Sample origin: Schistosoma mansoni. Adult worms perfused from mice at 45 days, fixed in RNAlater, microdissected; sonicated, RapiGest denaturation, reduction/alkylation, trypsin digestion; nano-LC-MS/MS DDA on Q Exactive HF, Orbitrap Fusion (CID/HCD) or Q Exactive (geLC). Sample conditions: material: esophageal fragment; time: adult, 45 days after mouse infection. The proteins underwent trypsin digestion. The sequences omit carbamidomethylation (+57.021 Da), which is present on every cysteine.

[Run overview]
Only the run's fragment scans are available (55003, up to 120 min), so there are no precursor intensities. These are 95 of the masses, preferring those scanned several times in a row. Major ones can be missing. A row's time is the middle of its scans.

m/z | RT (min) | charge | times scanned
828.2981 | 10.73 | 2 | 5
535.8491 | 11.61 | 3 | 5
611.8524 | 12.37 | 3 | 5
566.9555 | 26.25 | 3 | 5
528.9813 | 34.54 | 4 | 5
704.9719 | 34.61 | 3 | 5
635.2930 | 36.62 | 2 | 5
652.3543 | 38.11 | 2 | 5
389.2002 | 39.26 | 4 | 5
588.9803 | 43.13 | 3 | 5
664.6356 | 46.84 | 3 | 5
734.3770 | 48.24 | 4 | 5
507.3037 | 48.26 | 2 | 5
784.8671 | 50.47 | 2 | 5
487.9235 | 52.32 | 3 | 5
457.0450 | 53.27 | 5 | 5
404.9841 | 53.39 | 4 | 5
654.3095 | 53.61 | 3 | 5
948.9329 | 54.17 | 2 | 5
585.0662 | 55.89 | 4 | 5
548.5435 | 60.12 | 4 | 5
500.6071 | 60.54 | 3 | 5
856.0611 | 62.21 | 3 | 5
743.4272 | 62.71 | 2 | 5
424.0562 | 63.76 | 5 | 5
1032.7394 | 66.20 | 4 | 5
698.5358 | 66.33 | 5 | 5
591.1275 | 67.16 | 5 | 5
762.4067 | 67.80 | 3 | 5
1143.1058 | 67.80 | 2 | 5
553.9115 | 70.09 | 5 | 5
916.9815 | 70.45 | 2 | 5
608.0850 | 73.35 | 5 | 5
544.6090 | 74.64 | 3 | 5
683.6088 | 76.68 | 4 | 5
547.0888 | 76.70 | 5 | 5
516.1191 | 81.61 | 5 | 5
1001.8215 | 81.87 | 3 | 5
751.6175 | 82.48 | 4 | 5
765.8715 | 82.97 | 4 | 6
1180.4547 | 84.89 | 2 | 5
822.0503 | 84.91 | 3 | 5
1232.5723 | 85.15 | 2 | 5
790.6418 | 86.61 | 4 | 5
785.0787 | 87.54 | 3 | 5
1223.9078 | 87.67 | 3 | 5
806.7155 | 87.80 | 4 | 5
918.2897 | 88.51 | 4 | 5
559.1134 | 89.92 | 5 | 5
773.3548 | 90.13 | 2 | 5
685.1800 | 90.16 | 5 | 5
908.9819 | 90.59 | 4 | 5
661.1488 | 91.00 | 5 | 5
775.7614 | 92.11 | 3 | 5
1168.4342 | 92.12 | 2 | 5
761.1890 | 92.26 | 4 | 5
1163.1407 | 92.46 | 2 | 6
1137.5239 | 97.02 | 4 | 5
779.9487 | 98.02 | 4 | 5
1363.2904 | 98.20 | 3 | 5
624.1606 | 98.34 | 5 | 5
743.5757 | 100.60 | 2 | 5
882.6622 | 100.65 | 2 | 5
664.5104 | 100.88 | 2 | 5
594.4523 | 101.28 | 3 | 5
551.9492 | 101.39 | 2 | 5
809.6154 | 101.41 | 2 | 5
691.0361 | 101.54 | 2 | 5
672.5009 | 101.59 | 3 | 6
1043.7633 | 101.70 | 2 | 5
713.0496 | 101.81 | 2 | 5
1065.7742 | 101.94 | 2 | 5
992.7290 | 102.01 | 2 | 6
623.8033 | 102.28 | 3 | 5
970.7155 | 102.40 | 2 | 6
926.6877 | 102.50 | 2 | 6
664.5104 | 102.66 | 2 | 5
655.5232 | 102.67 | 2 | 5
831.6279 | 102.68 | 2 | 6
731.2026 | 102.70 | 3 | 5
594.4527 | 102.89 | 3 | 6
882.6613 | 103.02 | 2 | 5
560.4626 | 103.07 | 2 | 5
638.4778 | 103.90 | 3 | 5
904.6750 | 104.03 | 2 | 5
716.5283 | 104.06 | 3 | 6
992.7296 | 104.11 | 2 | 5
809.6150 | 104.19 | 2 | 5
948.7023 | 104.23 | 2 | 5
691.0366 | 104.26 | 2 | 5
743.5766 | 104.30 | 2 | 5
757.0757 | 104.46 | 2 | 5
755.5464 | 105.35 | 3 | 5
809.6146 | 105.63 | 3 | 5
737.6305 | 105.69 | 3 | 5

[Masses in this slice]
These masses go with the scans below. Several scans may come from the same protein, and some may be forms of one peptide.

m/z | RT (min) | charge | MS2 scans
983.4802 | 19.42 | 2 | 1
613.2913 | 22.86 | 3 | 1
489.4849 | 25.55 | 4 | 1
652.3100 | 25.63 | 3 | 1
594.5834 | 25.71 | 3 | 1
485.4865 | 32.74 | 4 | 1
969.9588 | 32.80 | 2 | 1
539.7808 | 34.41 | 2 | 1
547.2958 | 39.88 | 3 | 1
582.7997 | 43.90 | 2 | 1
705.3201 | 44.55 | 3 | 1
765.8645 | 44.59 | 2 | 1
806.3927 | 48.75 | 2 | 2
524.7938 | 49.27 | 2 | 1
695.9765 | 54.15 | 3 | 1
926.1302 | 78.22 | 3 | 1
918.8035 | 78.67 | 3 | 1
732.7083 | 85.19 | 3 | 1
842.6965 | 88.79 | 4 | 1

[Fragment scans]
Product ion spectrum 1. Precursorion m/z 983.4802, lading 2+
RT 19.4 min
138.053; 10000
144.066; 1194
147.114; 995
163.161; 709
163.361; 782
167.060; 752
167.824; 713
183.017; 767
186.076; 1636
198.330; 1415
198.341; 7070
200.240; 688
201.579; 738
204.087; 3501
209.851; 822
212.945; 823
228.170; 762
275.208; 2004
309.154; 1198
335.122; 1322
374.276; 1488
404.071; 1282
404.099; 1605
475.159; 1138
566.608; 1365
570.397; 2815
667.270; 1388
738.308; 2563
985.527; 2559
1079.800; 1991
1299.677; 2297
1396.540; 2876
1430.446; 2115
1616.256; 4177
ID: DVADHEAKN[Deamidated]GNDEPVVKK 90%
Marked peaks: 147.114 -> y(1), 275.208 -> y(2), 374.276 -> y(3), 570.397 -> y(5), 667.270 -> b(6), 738.308 -> b(7), 985.527 -> y(9), 1299.677 -> y(12), 1396.540 -> b(13)

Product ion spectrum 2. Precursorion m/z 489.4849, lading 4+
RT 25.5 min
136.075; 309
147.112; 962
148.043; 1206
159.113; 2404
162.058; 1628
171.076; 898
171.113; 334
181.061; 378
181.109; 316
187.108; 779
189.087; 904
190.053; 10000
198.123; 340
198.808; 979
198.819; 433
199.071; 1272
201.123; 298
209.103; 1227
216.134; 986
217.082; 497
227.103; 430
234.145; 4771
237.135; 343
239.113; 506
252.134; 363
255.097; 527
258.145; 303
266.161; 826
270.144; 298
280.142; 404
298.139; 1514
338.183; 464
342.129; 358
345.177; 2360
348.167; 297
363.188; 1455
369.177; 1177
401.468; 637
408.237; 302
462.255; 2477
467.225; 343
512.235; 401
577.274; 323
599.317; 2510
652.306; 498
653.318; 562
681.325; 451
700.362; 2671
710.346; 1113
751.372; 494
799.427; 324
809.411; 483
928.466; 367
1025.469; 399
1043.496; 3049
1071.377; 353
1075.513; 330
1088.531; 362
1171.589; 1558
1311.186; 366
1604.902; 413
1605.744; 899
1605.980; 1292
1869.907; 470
ID: [Acetyl]-M[Oxidation]ESVAAHKDEVTHVESK 99%
Marked peaks: 147.112 -> y(1), 159.113 -> int SV-CO, 162.058 -> a(1), 171.113 -> int VA, 181.109 -> int AH-CO, 187.108 -> int SV, 189.087 -> int ES-CO, 190.053 -> b(1), 199.071 -> int ES-H2O, 201.123 -> int VT, 209.103 -> int AH, 216.134 -> y(2)-H2O, 217.082 -> int ES, 234.145 -> y(2), 237.135 -> int HV, 239.113 -> int TH, 255.097 -> b(2)-CH4SO, 258.145 -> int SVA, 266.161 -> int HK, 280.142 -> int AAH, 338.183 -> int VTH, 342.129 -> b(3)-CH4SO, 345.177 -> y(3)-H2O, 363.188 -> y(3), 408.237 -> int AAHK, 462.255 -> y(4), 467.225 -> int EVTH, 512.235 -> b(5)-CH4SO, 599.317 -> y(5), 652.306 -> precursor+++, 700.362 -> y(6), 799.427 -> y(7), 928.466 -> y(8), 1043.496 -> y(9), 1171.589 -> y(10)

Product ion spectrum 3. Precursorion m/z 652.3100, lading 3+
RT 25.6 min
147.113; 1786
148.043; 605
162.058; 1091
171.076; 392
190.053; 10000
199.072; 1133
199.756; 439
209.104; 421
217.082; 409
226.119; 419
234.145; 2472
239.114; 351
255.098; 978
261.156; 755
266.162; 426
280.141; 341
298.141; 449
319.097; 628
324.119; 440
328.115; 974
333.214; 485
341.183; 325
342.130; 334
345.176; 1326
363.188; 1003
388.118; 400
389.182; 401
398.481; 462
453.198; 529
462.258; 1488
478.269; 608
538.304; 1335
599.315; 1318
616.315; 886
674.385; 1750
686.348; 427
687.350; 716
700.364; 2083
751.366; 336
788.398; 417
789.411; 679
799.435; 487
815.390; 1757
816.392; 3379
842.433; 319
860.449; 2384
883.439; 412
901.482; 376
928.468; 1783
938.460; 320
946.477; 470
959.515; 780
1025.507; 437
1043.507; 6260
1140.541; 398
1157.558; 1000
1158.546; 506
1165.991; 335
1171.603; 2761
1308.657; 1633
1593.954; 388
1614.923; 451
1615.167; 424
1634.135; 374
The same neutral mass as scan 2, in a different charge state and at about the same time. Shared peaks include that scan's y(3), y(4), y(5), y(6), y(7), y(8), y(9) and y(10).
ID: [Acetyl]-M[Oxidation]ESVAAHKDEVTHVESK 99%
Marked peaks: 147.113 -> y(1), 162.058 -> a(1), 190.053 -> b(1), 209.104 -> int AH, 234.145 -> y(2), 239.114 -> int TH, 255.098 -> b(2)-CH4SO, 266.162 -> int HK, 280.141 -> int AAH, 319.097 -> b(2), 342.130 -> b(3)-CH4SO, 345.176 -> y(3)-H2O, 363.188 -> y(3), 388.118 -> b(3)-H2O, 462.258 -> y(4), 599.315 -> y(5), 700.364 -> y(6), 799.435 -> y(7), 883.439 -> y(16)++, 928.468 -> y(8), 1043.507 -> y(9), 1171.603 -> y(10), 1308.657 -> y(11)
Likely also present: ESEVADLREEK, charge 2, m/z 652.82; its peaks: 217.082 -> b(2), 674.385 -> y(5), 789.411 -> y(6), 860.449 -> y(7), 959.515 -> y(8)

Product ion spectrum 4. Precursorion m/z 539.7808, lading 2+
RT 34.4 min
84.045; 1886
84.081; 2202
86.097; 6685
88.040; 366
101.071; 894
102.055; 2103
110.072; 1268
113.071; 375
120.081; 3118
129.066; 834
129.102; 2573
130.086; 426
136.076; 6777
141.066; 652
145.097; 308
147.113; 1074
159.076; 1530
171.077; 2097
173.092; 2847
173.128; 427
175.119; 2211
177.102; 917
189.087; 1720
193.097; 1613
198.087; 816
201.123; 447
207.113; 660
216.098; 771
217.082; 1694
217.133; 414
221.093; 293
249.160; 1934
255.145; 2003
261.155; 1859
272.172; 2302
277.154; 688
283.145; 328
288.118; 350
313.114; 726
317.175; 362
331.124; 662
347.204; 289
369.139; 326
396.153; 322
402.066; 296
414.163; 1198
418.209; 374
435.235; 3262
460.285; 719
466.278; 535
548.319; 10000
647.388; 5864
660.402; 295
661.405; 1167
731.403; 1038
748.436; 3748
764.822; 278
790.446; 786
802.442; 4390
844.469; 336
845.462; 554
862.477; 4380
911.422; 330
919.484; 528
ID: TDNTVLYPR 99%
Marked peaks: 86.097 -> imm L/I, 88.040 -> imm D, 136.076 -> imm Y, 173.128 -> int TV-CO, 175.119 -> y(1), 189.087 -> a(2), 198.087 -> int NT-H2O, 201.123 -> int TV, 216.098 -> int NT, 217.082 -> b(2), 249.160 -> int LY-CO, 255.145 -> y(2)-NH3, 272.172 -> y(2), 277.154 -> int LY, 313.114 -> b(3)-H2O, 331.124 -> b(3), 414.163 -> b(4)-H2O, 418.209 -> y(3)-NH3, 435.235 -> y(3), 548.319 -> y(4), 647.388 -> y(5), 731.403 -> y(6)-NH3, 748.436 -> y(6), 844.469 -> y(7)-H2O, 862.477 -> y(7)

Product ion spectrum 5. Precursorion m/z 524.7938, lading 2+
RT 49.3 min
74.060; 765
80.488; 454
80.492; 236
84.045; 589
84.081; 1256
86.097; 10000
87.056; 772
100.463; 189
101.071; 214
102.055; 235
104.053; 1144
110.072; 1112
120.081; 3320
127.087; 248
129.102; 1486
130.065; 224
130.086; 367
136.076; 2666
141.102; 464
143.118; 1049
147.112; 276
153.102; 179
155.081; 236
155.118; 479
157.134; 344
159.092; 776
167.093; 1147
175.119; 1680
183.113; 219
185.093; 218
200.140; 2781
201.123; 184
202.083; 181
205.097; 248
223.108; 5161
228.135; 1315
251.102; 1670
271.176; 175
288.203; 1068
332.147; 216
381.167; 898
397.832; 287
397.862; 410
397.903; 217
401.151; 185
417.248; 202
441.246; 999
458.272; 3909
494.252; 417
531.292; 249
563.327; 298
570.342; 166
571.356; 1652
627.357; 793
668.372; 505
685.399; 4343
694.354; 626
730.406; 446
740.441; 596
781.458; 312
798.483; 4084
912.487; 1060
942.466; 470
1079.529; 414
ID: SYLNLPSVR 99%
Marked peaks: 86.097 -> imm L/I, 87.056 -> imm N, 136.076 -> imm Y, 175.119 -> y(1), 185.093 -> int PS, 200.140 -> int LN-CO, 223.108 -> a(2), 228.135 -> int LN, 251.102 -> b(2), 441.246 -> y(4)-NH3, 458.272 -> y(4), 571.356 -> y(5), 668.372 -> y(6)-NH3, 685.399 -> y(6), 781.458 -> y(7)-NH3, 798.483 -> y(7)

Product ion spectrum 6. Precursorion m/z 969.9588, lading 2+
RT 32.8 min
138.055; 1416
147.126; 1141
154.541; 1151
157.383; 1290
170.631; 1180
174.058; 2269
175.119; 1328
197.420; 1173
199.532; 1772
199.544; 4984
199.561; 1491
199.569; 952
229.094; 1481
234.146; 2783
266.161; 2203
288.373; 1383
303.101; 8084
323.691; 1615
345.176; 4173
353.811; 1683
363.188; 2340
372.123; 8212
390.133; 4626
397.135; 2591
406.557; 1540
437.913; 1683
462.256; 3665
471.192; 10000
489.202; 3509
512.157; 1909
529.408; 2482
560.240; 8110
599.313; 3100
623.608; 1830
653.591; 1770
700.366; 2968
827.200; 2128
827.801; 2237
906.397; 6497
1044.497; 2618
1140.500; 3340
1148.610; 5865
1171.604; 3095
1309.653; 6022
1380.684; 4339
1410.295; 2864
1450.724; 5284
Compared with scan 3, the neutral mass is about 16.01 Da lighter. The peaks in common include that scan's y(2), y(3), y(4), y(5), y(6) and y(10).
ID: [Acetyl]-MESVAAHKDEVTHVESK 90%
Marked peaks: 174.058 -> b(1), 234.146 -> y(2), 266.161 -> int HK, 303.101 -> b(2), 345.176 -> y(3)-H2O, 363.188 -> y(3), 372.123 -> b(3)-H2O, 390.133 -> b(3), 462.256 -> y(4), 471.192 -> b(4)-H2O, 489.202 -> b(4), 560.240 -> b(5), 599.313 -> y(5), 700.366 -> y(6), 1140.500 -> b(10), 1171.604 -> y(10), 1450.724 -> y(13)

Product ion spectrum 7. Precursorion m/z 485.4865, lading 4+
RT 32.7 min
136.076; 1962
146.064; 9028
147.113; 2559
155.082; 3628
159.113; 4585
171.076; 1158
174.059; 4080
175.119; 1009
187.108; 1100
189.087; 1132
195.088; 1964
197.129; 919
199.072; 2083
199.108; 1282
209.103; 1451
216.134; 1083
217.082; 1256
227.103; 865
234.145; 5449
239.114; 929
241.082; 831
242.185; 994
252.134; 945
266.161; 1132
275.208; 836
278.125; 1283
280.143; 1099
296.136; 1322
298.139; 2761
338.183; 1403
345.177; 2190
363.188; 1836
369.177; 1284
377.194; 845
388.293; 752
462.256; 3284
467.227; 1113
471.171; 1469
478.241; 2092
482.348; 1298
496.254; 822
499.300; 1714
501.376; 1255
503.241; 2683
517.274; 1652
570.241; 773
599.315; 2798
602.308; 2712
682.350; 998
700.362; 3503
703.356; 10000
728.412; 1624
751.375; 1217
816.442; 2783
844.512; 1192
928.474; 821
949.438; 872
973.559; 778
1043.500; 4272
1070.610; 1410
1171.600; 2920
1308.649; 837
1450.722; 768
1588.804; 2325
Same neutral mass as scan 6, at another charge and at about the same time. Recurring here: scan 6's b(1), y(2), y(3), y(4), y(5), y(6), y(10) and y(13).
ID: [Acetyl]-MESVAAHKDEVTHVESK 99%
Marked peaks: 146.064 -> a(1), 147.113 -> y(1), 174.059 -> b(1), 216.134 -> y(2)-H2O, 234.145 -> y(2), 338.183 -> int VTH, 345.177 -> y(3)-H2O, 363.188 -> y(3), 462.256 -> y(4), 467.227 -> int EVTH, 517.274 -> y(14)+++, 599.315 -> y(5), 682.350 -> y(6)-H2O, 700.362 -> y(6), 928.474 -> y(8), 1043.500 -> y(9), 1171.600 -> y(10), 1308.649 -> y(11), 1450.722 -> y(13)
Likely also present: GPITVCAPR, charge 2, m/z 485.76; its peaks: 155.082 -> b(2), 175.119 -> y(1), 503.241 -> y(4), 602.308 -> y(5), 703.356 -> y(6), 816.442 -> y(7)

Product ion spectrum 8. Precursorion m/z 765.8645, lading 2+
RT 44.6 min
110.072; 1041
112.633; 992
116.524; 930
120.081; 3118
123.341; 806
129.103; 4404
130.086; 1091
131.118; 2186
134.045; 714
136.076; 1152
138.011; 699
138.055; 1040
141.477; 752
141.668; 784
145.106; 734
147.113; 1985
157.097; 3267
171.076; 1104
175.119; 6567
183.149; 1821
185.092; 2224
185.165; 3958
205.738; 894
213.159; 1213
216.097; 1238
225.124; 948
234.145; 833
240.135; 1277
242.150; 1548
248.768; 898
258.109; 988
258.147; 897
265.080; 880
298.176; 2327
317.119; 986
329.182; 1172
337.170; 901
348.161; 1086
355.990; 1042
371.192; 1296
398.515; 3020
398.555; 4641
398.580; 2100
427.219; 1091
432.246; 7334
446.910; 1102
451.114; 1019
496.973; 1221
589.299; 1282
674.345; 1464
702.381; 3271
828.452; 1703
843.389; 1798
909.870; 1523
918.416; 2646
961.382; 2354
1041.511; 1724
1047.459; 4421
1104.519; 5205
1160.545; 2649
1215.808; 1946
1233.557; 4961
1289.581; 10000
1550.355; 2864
ID: SPIESAEDLANQEK 90%
Marked peaks: 129.103 -> y(1)-H2O, 130.086 -> y(1)-NH3, 147.113 -> y(1), 157.097 -> a(2), 185.092 -> b(2), 258.147 -> y(2)-H2O, 298.176 -> b(3), 427.219 -> b(4), 589.299 -> y(5), 702.381 -> y(6), 1104.519 -> y(10), 1233.557 -> y(11)

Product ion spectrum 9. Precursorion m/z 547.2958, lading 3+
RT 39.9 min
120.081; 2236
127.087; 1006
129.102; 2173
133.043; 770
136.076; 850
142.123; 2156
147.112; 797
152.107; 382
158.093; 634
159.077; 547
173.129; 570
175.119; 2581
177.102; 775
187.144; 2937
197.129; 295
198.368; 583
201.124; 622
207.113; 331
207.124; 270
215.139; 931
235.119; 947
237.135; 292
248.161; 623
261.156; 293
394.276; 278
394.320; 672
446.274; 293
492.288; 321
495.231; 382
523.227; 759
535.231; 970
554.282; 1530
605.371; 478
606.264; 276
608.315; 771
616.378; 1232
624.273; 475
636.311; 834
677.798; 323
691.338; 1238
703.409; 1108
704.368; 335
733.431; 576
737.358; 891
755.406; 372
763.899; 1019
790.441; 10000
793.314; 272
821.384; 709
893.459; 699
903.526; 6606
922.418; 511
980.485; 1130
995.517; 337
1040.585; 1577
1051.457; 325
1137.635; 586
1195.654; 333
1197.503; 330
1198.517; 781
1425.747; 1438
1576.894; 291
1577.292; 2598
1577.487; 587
ID: ITGSSGPHLSSGLTGLR 99%
Marked peaks: 158.093 -> y(1)-NH3, 159.077 -> int TG, 173.129 -> int LS-CO, 175.119 -> y(1), 187.144 -> a(2), 197.129 -> b(2)-H2O, 201.124 -> int LS, 207.124 -> int PH-CO, 215.139 -> b(2), 235.119 -> int PH, 446.274 -> y(4), 616.378 -> y(6), 703.409 -> y(7), 704.368 -> y(15)-H2O++, 737.358 -> b(8), 763.899 -> y(16)++, 790.441 -> y(8), 903.526 -> y(9), 1040.585 -> y(10), 1137.635 -> y(11), 1425.747 -> y(15)

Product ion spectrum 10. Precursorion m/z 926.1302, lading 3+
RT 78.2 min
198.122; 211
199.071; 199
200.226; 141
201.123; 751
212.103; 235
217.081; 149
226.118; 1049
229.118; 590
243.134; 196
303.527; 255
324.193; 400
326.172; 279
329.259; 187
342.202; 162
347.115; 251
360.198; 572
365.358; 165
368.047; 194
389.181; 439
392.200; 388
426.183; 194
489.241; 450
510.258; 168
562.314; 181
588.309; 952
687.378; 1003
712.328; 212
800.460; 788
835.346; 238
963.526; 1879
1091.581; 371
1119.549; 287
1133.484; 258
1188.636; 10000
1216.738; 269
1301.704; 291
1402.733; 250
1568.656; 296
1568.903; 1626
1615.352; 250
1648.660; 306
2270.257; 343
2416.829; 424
ID: EVLADMEESQLETLPQYLVVEANR 90%
Marked peaks: 198.122 -> int PQ-CO, 199.071 -> int ES-H2O, 201.123 -> a(2), 217.081 -> int ES, 226.118 -> int PQ, 229.118 -> b(2), 243.134 -> int LE, 324.193 -> b(3)-H2O, 342.202 -> b(3), 360.198 -> y(3), 389.181 -> int PQY, 489.241 -> y(4), 510.258 -> b(5)-H2O, 588.309 -> y(5), 687.378 -> y(6), 800.460 -> y(7), 963.526 -> y(8), 1091.581 -> y(9), 1188.636 -> y(10)

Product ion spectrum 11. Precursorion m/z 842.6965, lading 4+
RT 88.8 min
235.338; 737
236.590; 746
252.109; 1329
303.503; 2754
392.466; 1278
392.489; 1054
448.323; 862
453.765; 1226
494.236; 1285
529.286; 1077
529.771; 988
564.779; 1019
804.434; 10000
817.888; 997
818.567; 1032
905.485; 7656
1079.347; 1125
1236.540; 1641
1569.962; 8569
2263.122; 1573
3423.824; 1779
ID: NHIEPSDDSQLQKVFGIILSQITPFGSLQR 60%
Marked peaks: 252.109 -> b(2), 494.236 -> b(4), 804.434 -> y(7), 905.485 -> y(8), 1236.540 -> b(11)

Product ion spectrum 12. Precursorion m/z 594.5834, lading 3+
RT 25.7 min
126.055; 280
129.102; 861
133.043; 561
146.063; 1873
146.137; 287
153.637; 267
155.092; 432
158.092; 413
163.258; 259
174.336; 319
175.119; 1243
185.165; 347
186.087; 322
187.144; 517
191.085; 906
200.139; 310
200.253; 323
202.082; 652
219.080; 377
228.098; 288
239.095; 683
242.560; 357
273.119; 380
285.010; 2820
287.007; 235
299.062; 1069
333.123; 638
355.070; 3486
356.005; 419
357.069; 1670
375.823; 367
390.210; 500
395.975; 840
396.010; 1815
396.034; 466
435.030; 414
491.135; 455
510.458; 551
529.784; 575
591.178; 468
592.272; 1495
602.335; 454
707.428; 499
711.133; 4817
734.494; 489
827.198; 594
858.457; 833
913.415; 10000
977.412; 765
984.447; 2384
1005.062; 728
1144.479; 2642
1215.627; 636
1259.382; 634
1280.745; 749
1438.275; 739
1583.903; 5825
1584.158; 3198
ID: MSNASFCAPSHSDTNR 99%
Marked peaks: 133.043 -> imm C(cam), 158.092 -> y(1)-NH3, 175.119 -> y(1), 191.085 -> a(2), 219.080 -> b(2), 273.119 -> int SNA, 333.123 -> b(3), 390.210 -> y(3), 592.272 -> y(5), 913.415 -> y(8), 984.447 -> y(9), 1144.479 -> y(10)

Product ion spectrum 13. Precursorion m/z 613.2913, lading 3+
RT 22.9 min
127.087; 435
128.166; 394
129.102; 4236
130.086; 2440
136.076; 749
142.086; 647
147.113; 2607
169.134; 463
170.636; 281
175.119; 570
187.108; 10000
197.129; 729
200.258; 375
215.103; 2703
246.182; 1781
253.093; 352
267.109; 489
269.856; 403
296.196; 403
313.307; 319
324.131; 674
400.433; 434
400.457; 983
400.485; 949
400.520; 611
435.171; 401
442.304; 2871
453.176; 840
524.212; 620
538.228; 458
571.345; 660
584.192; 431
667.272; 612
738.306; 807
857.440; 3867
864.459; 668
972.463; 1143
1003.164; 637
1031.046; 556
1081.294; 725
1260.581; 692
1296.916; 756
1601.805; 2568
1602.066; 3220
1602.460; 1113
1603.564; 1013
Compared with scan 1, the neutral mass is about 128.09 Da lighter. Shared peaks include scan 1's b(6), b(7) and y(1). Moved by the same mass: scan 1's y(3) to 246.182 (y(2) here), y(5) to 442.304 (y(4) here), y(9) to 857.440 (y(8) here).
ID: DVADHEAKN[Deamidated]GNDEPVVK 90%
Marked peaks: 129.102 -> y(1)-H2O, 130.086 -> y(1)-NH3, 147.113 -> y(1), 169.134 -> int PV-CO, 187.108 -> a(2), 197.129 -> int PV, 215.103 -> b(2), 246.182 -> y(2), 253.093 -> int DH, 267.109 -> int HE, 296.196 -> int PVV, 324.131 -> int ADH, 442.304 -> y(4), 453.176 -> int ADHE, 538.228 -> b(5), 571.345 -> y(5), 667.272 -> b(6), 738.306 -> b(7), 857.440 -> y(8), 972.463 -> y(9)

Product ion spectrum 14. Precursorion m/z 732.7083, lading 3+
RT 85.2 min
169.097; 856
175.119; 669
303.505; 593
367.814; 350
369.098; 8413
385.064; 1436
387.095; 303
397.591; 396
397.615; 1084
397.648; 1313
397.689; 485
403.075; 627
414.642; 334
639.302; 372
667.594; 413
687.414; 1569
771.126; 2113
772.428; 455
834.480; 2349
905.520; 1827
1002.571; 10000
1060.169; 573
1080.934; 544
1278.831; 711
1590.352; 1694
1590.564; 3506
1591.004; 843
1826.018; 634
ID: GSSTGNWDYLLPAFTNLIAR 90%
Marked peaks: 175.119 -> y(1), 687.414 -> y(6), 834.480 -> y(7), 905.520 -> y(8), 1002.571 -> y(9)

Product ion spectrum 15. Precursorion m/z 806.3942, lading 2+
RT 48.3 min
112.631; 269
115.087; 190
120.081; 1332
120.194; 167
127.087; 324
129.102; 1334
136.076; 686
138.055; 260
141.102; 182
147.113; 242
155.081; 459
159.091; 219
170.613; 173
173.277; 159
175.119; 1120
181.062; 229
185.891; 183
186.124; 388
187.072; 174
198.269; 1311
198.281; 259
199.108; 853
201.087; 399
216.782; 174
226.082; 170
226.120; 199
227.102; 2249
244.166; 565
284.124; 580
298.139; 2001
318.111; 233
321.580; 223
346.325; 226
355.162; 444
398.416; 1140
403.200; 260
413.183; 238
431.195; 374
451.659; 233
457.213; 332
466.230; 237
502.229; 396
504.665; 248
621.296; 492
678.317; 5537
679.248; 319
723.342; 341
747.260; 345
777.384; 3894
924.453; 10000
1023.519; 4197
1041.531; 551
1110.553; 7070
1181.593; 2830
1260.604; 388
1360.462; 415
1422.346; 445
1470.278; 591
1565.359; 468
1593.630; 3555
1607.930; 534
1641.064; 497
ID: FGPEASVFVGGSNSTR 99%
Marked peaks: 120.081 -> imm F, 127.087 -> int GP-CO, 155.081 -> int GP, 175.119 -> y(1), 199.108 -> int PE-CO, 201.087 -> int EA, 227.102 -> int PE, 284.124 -> int GPE, 298.139 -> int PEA, 355.162 -> int GPEA, 403.200 -> a(4), 413.183 -> b(4)-H2O, 431.195 -> b(4), 502.229 -> b(5), 621.296 -> y(6), 678.317 -> y(7), 777.384 -> y(8), 924.453 -> y(9), 1023.519 -> y(10), 1110.553 -> y(11), 1181.593 -> y(12)

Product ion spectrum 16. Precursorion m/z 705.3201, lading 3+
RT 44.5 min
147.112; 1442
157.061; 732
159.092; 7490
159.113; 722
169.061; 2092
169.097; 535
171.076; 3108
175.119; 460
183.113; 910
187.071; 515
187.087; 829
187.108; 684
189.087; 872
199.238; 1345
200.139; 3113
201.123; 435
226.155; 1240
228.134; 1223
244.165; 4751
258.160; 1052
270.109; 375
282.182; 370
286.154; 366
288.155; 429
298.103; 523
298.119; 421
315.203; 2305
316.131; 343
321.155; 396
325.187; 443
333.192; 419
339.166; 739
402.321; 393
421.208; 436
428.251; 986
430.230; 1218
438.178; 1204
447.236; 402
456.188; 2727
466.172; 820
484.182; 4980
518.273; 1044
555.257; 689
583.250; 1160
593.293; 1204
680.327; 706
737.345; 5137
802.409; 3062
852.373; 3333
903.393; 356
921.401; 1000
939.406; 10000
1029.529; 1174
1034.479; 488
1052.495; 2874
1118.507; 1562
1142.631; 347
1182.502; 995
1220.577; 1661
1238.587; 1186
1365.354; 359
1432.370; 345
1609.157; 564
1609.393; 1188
ID: no reliable match

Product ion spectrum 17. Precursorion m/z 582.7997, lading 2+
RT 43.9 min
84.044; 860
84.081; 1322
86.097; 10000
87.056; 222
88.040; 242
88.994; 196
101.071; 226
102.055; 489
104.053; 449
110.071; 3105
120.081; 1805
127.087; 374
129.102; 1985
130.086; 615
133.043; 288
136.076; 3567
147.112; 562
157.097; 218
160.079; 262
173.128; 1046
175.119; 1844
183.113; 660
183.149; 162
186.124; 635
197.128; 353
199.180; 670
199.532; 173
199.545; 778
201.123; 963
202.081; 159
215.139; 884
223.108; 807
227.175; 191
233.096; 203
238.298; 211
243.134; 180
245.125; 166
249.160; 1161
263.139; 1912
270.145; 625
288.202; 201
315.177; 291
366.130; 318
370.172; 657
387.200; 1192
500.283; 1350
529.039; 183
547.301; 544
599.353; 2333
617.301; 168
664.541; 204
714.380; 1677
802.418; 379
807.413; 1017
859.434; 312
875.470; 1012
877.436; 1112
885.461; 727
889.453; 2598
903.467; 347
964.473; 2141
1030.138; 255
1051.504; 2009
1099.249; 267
ID: ISSYDVLPDR 99%
Marked peaks: 86.097 -> imm L/I, 88.040 -> imm D, 136.076 -> imm Y, 173.128 -> a(2), 175.119 -> y(1), 183.113 -> b(2)-H2O, 201.123 -> b(2), 270.145 -> b(3)-H2O, 366.130 -> int SYD, 370.172 -> y(3)-NH3, 387.200 -> y(3), 500.283 -> y(4), 599.353 -> y(5), 714.380 -> y(6), 859.434 -> y(7)-H2O, 877.436 -> y(7), 964.473 -> y(8), 1051.504 -> y(9)

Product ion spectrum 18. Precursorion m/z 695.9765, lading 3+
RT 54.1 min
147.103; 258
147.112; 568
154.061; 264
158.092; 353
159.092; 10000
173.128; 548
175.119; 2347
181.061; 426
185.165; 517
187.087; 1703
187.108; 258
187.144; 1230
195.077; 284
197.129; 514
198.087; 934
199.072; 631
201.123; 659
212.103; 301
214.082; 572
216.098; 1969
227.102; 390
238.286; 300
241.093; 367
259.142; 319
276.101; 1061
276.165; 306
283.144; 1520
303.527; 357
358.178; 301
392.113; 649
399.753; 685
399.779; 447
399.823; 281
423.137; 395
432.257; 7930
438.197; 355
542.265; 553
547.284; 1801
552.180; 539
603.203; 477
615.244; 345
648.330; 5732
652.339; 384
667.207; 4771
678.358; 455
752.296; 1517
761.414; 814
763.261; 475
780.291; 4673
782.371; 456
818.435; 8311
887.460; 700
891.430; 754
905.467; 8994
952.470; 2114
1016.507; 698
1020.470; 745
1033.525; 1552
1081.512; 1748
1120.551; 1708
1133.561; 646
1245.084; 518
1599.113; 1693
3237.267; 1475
ID: M[Oxidation]QM[Oxidation]EDIWSQSGLTDGVTR 99%
Marked peaks: 158.092 -> y(1)-NH3, 159.092 -> imm W, 173.128 -> int VT-CO, 175.119 -> y(1), 198.087 -> int SQ-H2O, 201.123 -> int VT, 212.103 -> b(2)-CH4SO, 216.098 -> int SQ, 259.142 -> y(2)-NH3, 276.101 -> b(2), 276.165 -> y(2), 392.113 -> int M[Oxidation]ED, 423.137 -> b(3), 432.257 -> y(4), 547.284 -> y(5), 552.180 -> b(4), 603.203 -> b(5)-CH4SO, 648.330 -> y(6), 667.207 -> b(5), 752.296 -> a(6), 761.414 -> y(7), 763.261 -> b(6)-NH3, 780.291 -> b(6), 818.435 -> y(8), 887.460 -> y(9)-H2O, 905.467 -> y(9), 1016.507 -> y(10)-NH3, 1033.525 -> y(10), 1120.551 -> y(11)

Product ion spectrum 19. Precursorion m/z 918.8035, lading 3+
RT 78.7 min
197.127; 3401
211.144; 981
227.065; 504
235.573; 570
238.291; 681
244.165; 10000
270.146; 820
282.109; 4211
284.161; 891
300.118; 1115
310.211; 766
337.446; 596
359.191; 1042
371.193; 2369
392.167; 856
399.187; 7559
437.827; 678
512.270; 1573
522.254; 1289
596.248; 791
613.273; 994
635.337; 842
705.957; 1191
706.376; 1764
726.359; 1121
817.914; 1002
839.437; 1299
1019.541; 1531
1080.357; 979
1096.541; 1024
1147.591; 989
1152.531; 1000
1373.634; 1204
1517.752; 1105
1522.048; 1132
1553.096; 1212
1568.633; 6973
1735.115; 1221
ID: DSPVIPLCNQLLQEQAELAIYDPK 90%
Marked peaks: 197.127 -> int PV, 211.144 -> int IP, 244.165 -> y(2), 282.109 -> b(3)-H2O, 284.161 -> int SPV, 300.118 -> b(3), 310.211 -> int PVI, 359.191 -> y(3), 371.193 -> a(4), 399.187 -> b(4), 512.270 -> b(5), 522.254 -> y(4), 613.273 -> int PLCNQ, 635.337 -> y(5), 706.376 -> y(6), 726.359 -> int PLCNQL, 1019.541 -> y(9), 1147.591 -> y(10)

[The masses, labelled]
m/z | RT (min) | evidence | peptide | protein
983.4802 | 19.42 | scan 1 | DVADHEAKN[Deamidated]GNDEPVVKK | Putative prothymosin alpha-B (A0A3Q0KEN6)
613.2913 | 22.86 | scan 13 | DVADHEAKN[Deamidated]GNDEPVVK | Putative prothymosin alpha-B (A0A3Q0KEN6)
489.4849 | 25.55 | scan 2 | [Acetyl]-M[Oxidation]ESVAAHKDEVTHVESK | Putative prothymosin alpha-B (A0A3Q0KEN6)
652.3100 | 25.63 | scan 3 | [Acetyl]-M[Oxidation]ESVAAHKDEVTHVESK | Putative prothymosin alpha-B (A0A3Q0KEN6)
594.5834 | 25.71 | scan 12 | MSNASFCAPSHSDTNR | HECT-type E3 ubiquitin transferase (A0A3Q0KSC8)
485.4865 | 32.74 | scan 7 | [Acetyl]-MESVAAHKDEVTHVESK | Putative prothymosin alpha-B (A0A3Q0KEN6)
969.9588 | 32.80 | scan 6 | [Acetyl]-MESVAAHKDEVTHVESK | Putative prothymosin alpha-B (A0A3Q0KEN6)
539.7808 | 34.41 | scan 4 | TDNTVLYPR | Adenylate kinase isoenzyme 6 homolog (A0A3Q0KFS8)
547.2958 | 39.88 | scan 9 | ITGSSGPHLSSGLTGLR | HECT-type E3 ubiquitin transferase (A0A3Q0KSC8)
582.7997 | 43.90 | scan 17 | ISSYDVLPDR | HECT-type E3 ubiquitin transferase (A0A3Q0KSC8)
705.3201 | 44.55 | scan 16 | not assigned | -
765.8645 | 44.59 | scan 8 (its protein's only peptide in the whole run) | SPIESAEDLANQEK | Putative glutamate receptor, kainate (A0A3Q0KQ55) (rests on one peptide)
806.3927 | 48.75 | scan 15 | FGPEASVFVGGSNSTR | HECT-type E3 ubiquitin transferase (A0A3Q0KSC8)
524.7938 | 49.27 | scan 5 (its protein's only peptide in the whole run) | SYLNLPSVR | Mitochondrial inner membrane protein OXA1L (A0A5K4FEN9) (rests on one peptide)
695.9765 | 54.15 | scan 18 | M[Oxidation]QM[Oxidation]EDIWSQSGLTDGVTR | Putative lung seven transmembrane receptor (A0A3Q0KSQ0)
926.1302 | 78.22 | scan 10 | EVLADMEESQLETLPQYLVVEANR | HECT-type E3 ubiquitin transferase (A0A3Q0KSC8)
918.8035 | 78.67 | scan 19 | DSPVIPLCNQLLQEQAELAIYDPK | UDP-glucose 6-dehydrogenase (G4VFD1)
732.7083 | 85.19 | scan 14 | GSSTGNWDYLLPAFTNLIAR | HECT-type E3 ubiquitin transferase (A0A3Q0KSC8)
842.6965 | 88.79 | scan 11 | NHIEPSDDSQLQKVFGIILSQITPFGSLQR (uncertain) | Putative lung seven transmembrane receptor (A0A3Q0KSQ0), if the peptide is right

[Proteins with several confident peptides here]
- Scans 1, 2, 3, 6, 7 and 13: 3 peptides of Putative prothymosin alpha-B (A0A3Q0KEN6). These scans cover residues 1-17 and 30-47 of its 138 residues.
- Scans 9, 10, 12, 14, 15 and 17: 6 peptides of HECT-type E3 ubiquitin transferase (A0A3Q0KSC8). These scans cover residues 1266-1281, 2879-2898, 2921-2936, 3030-3046, 3569-3592 and 4238-4247 of its 4895 residues.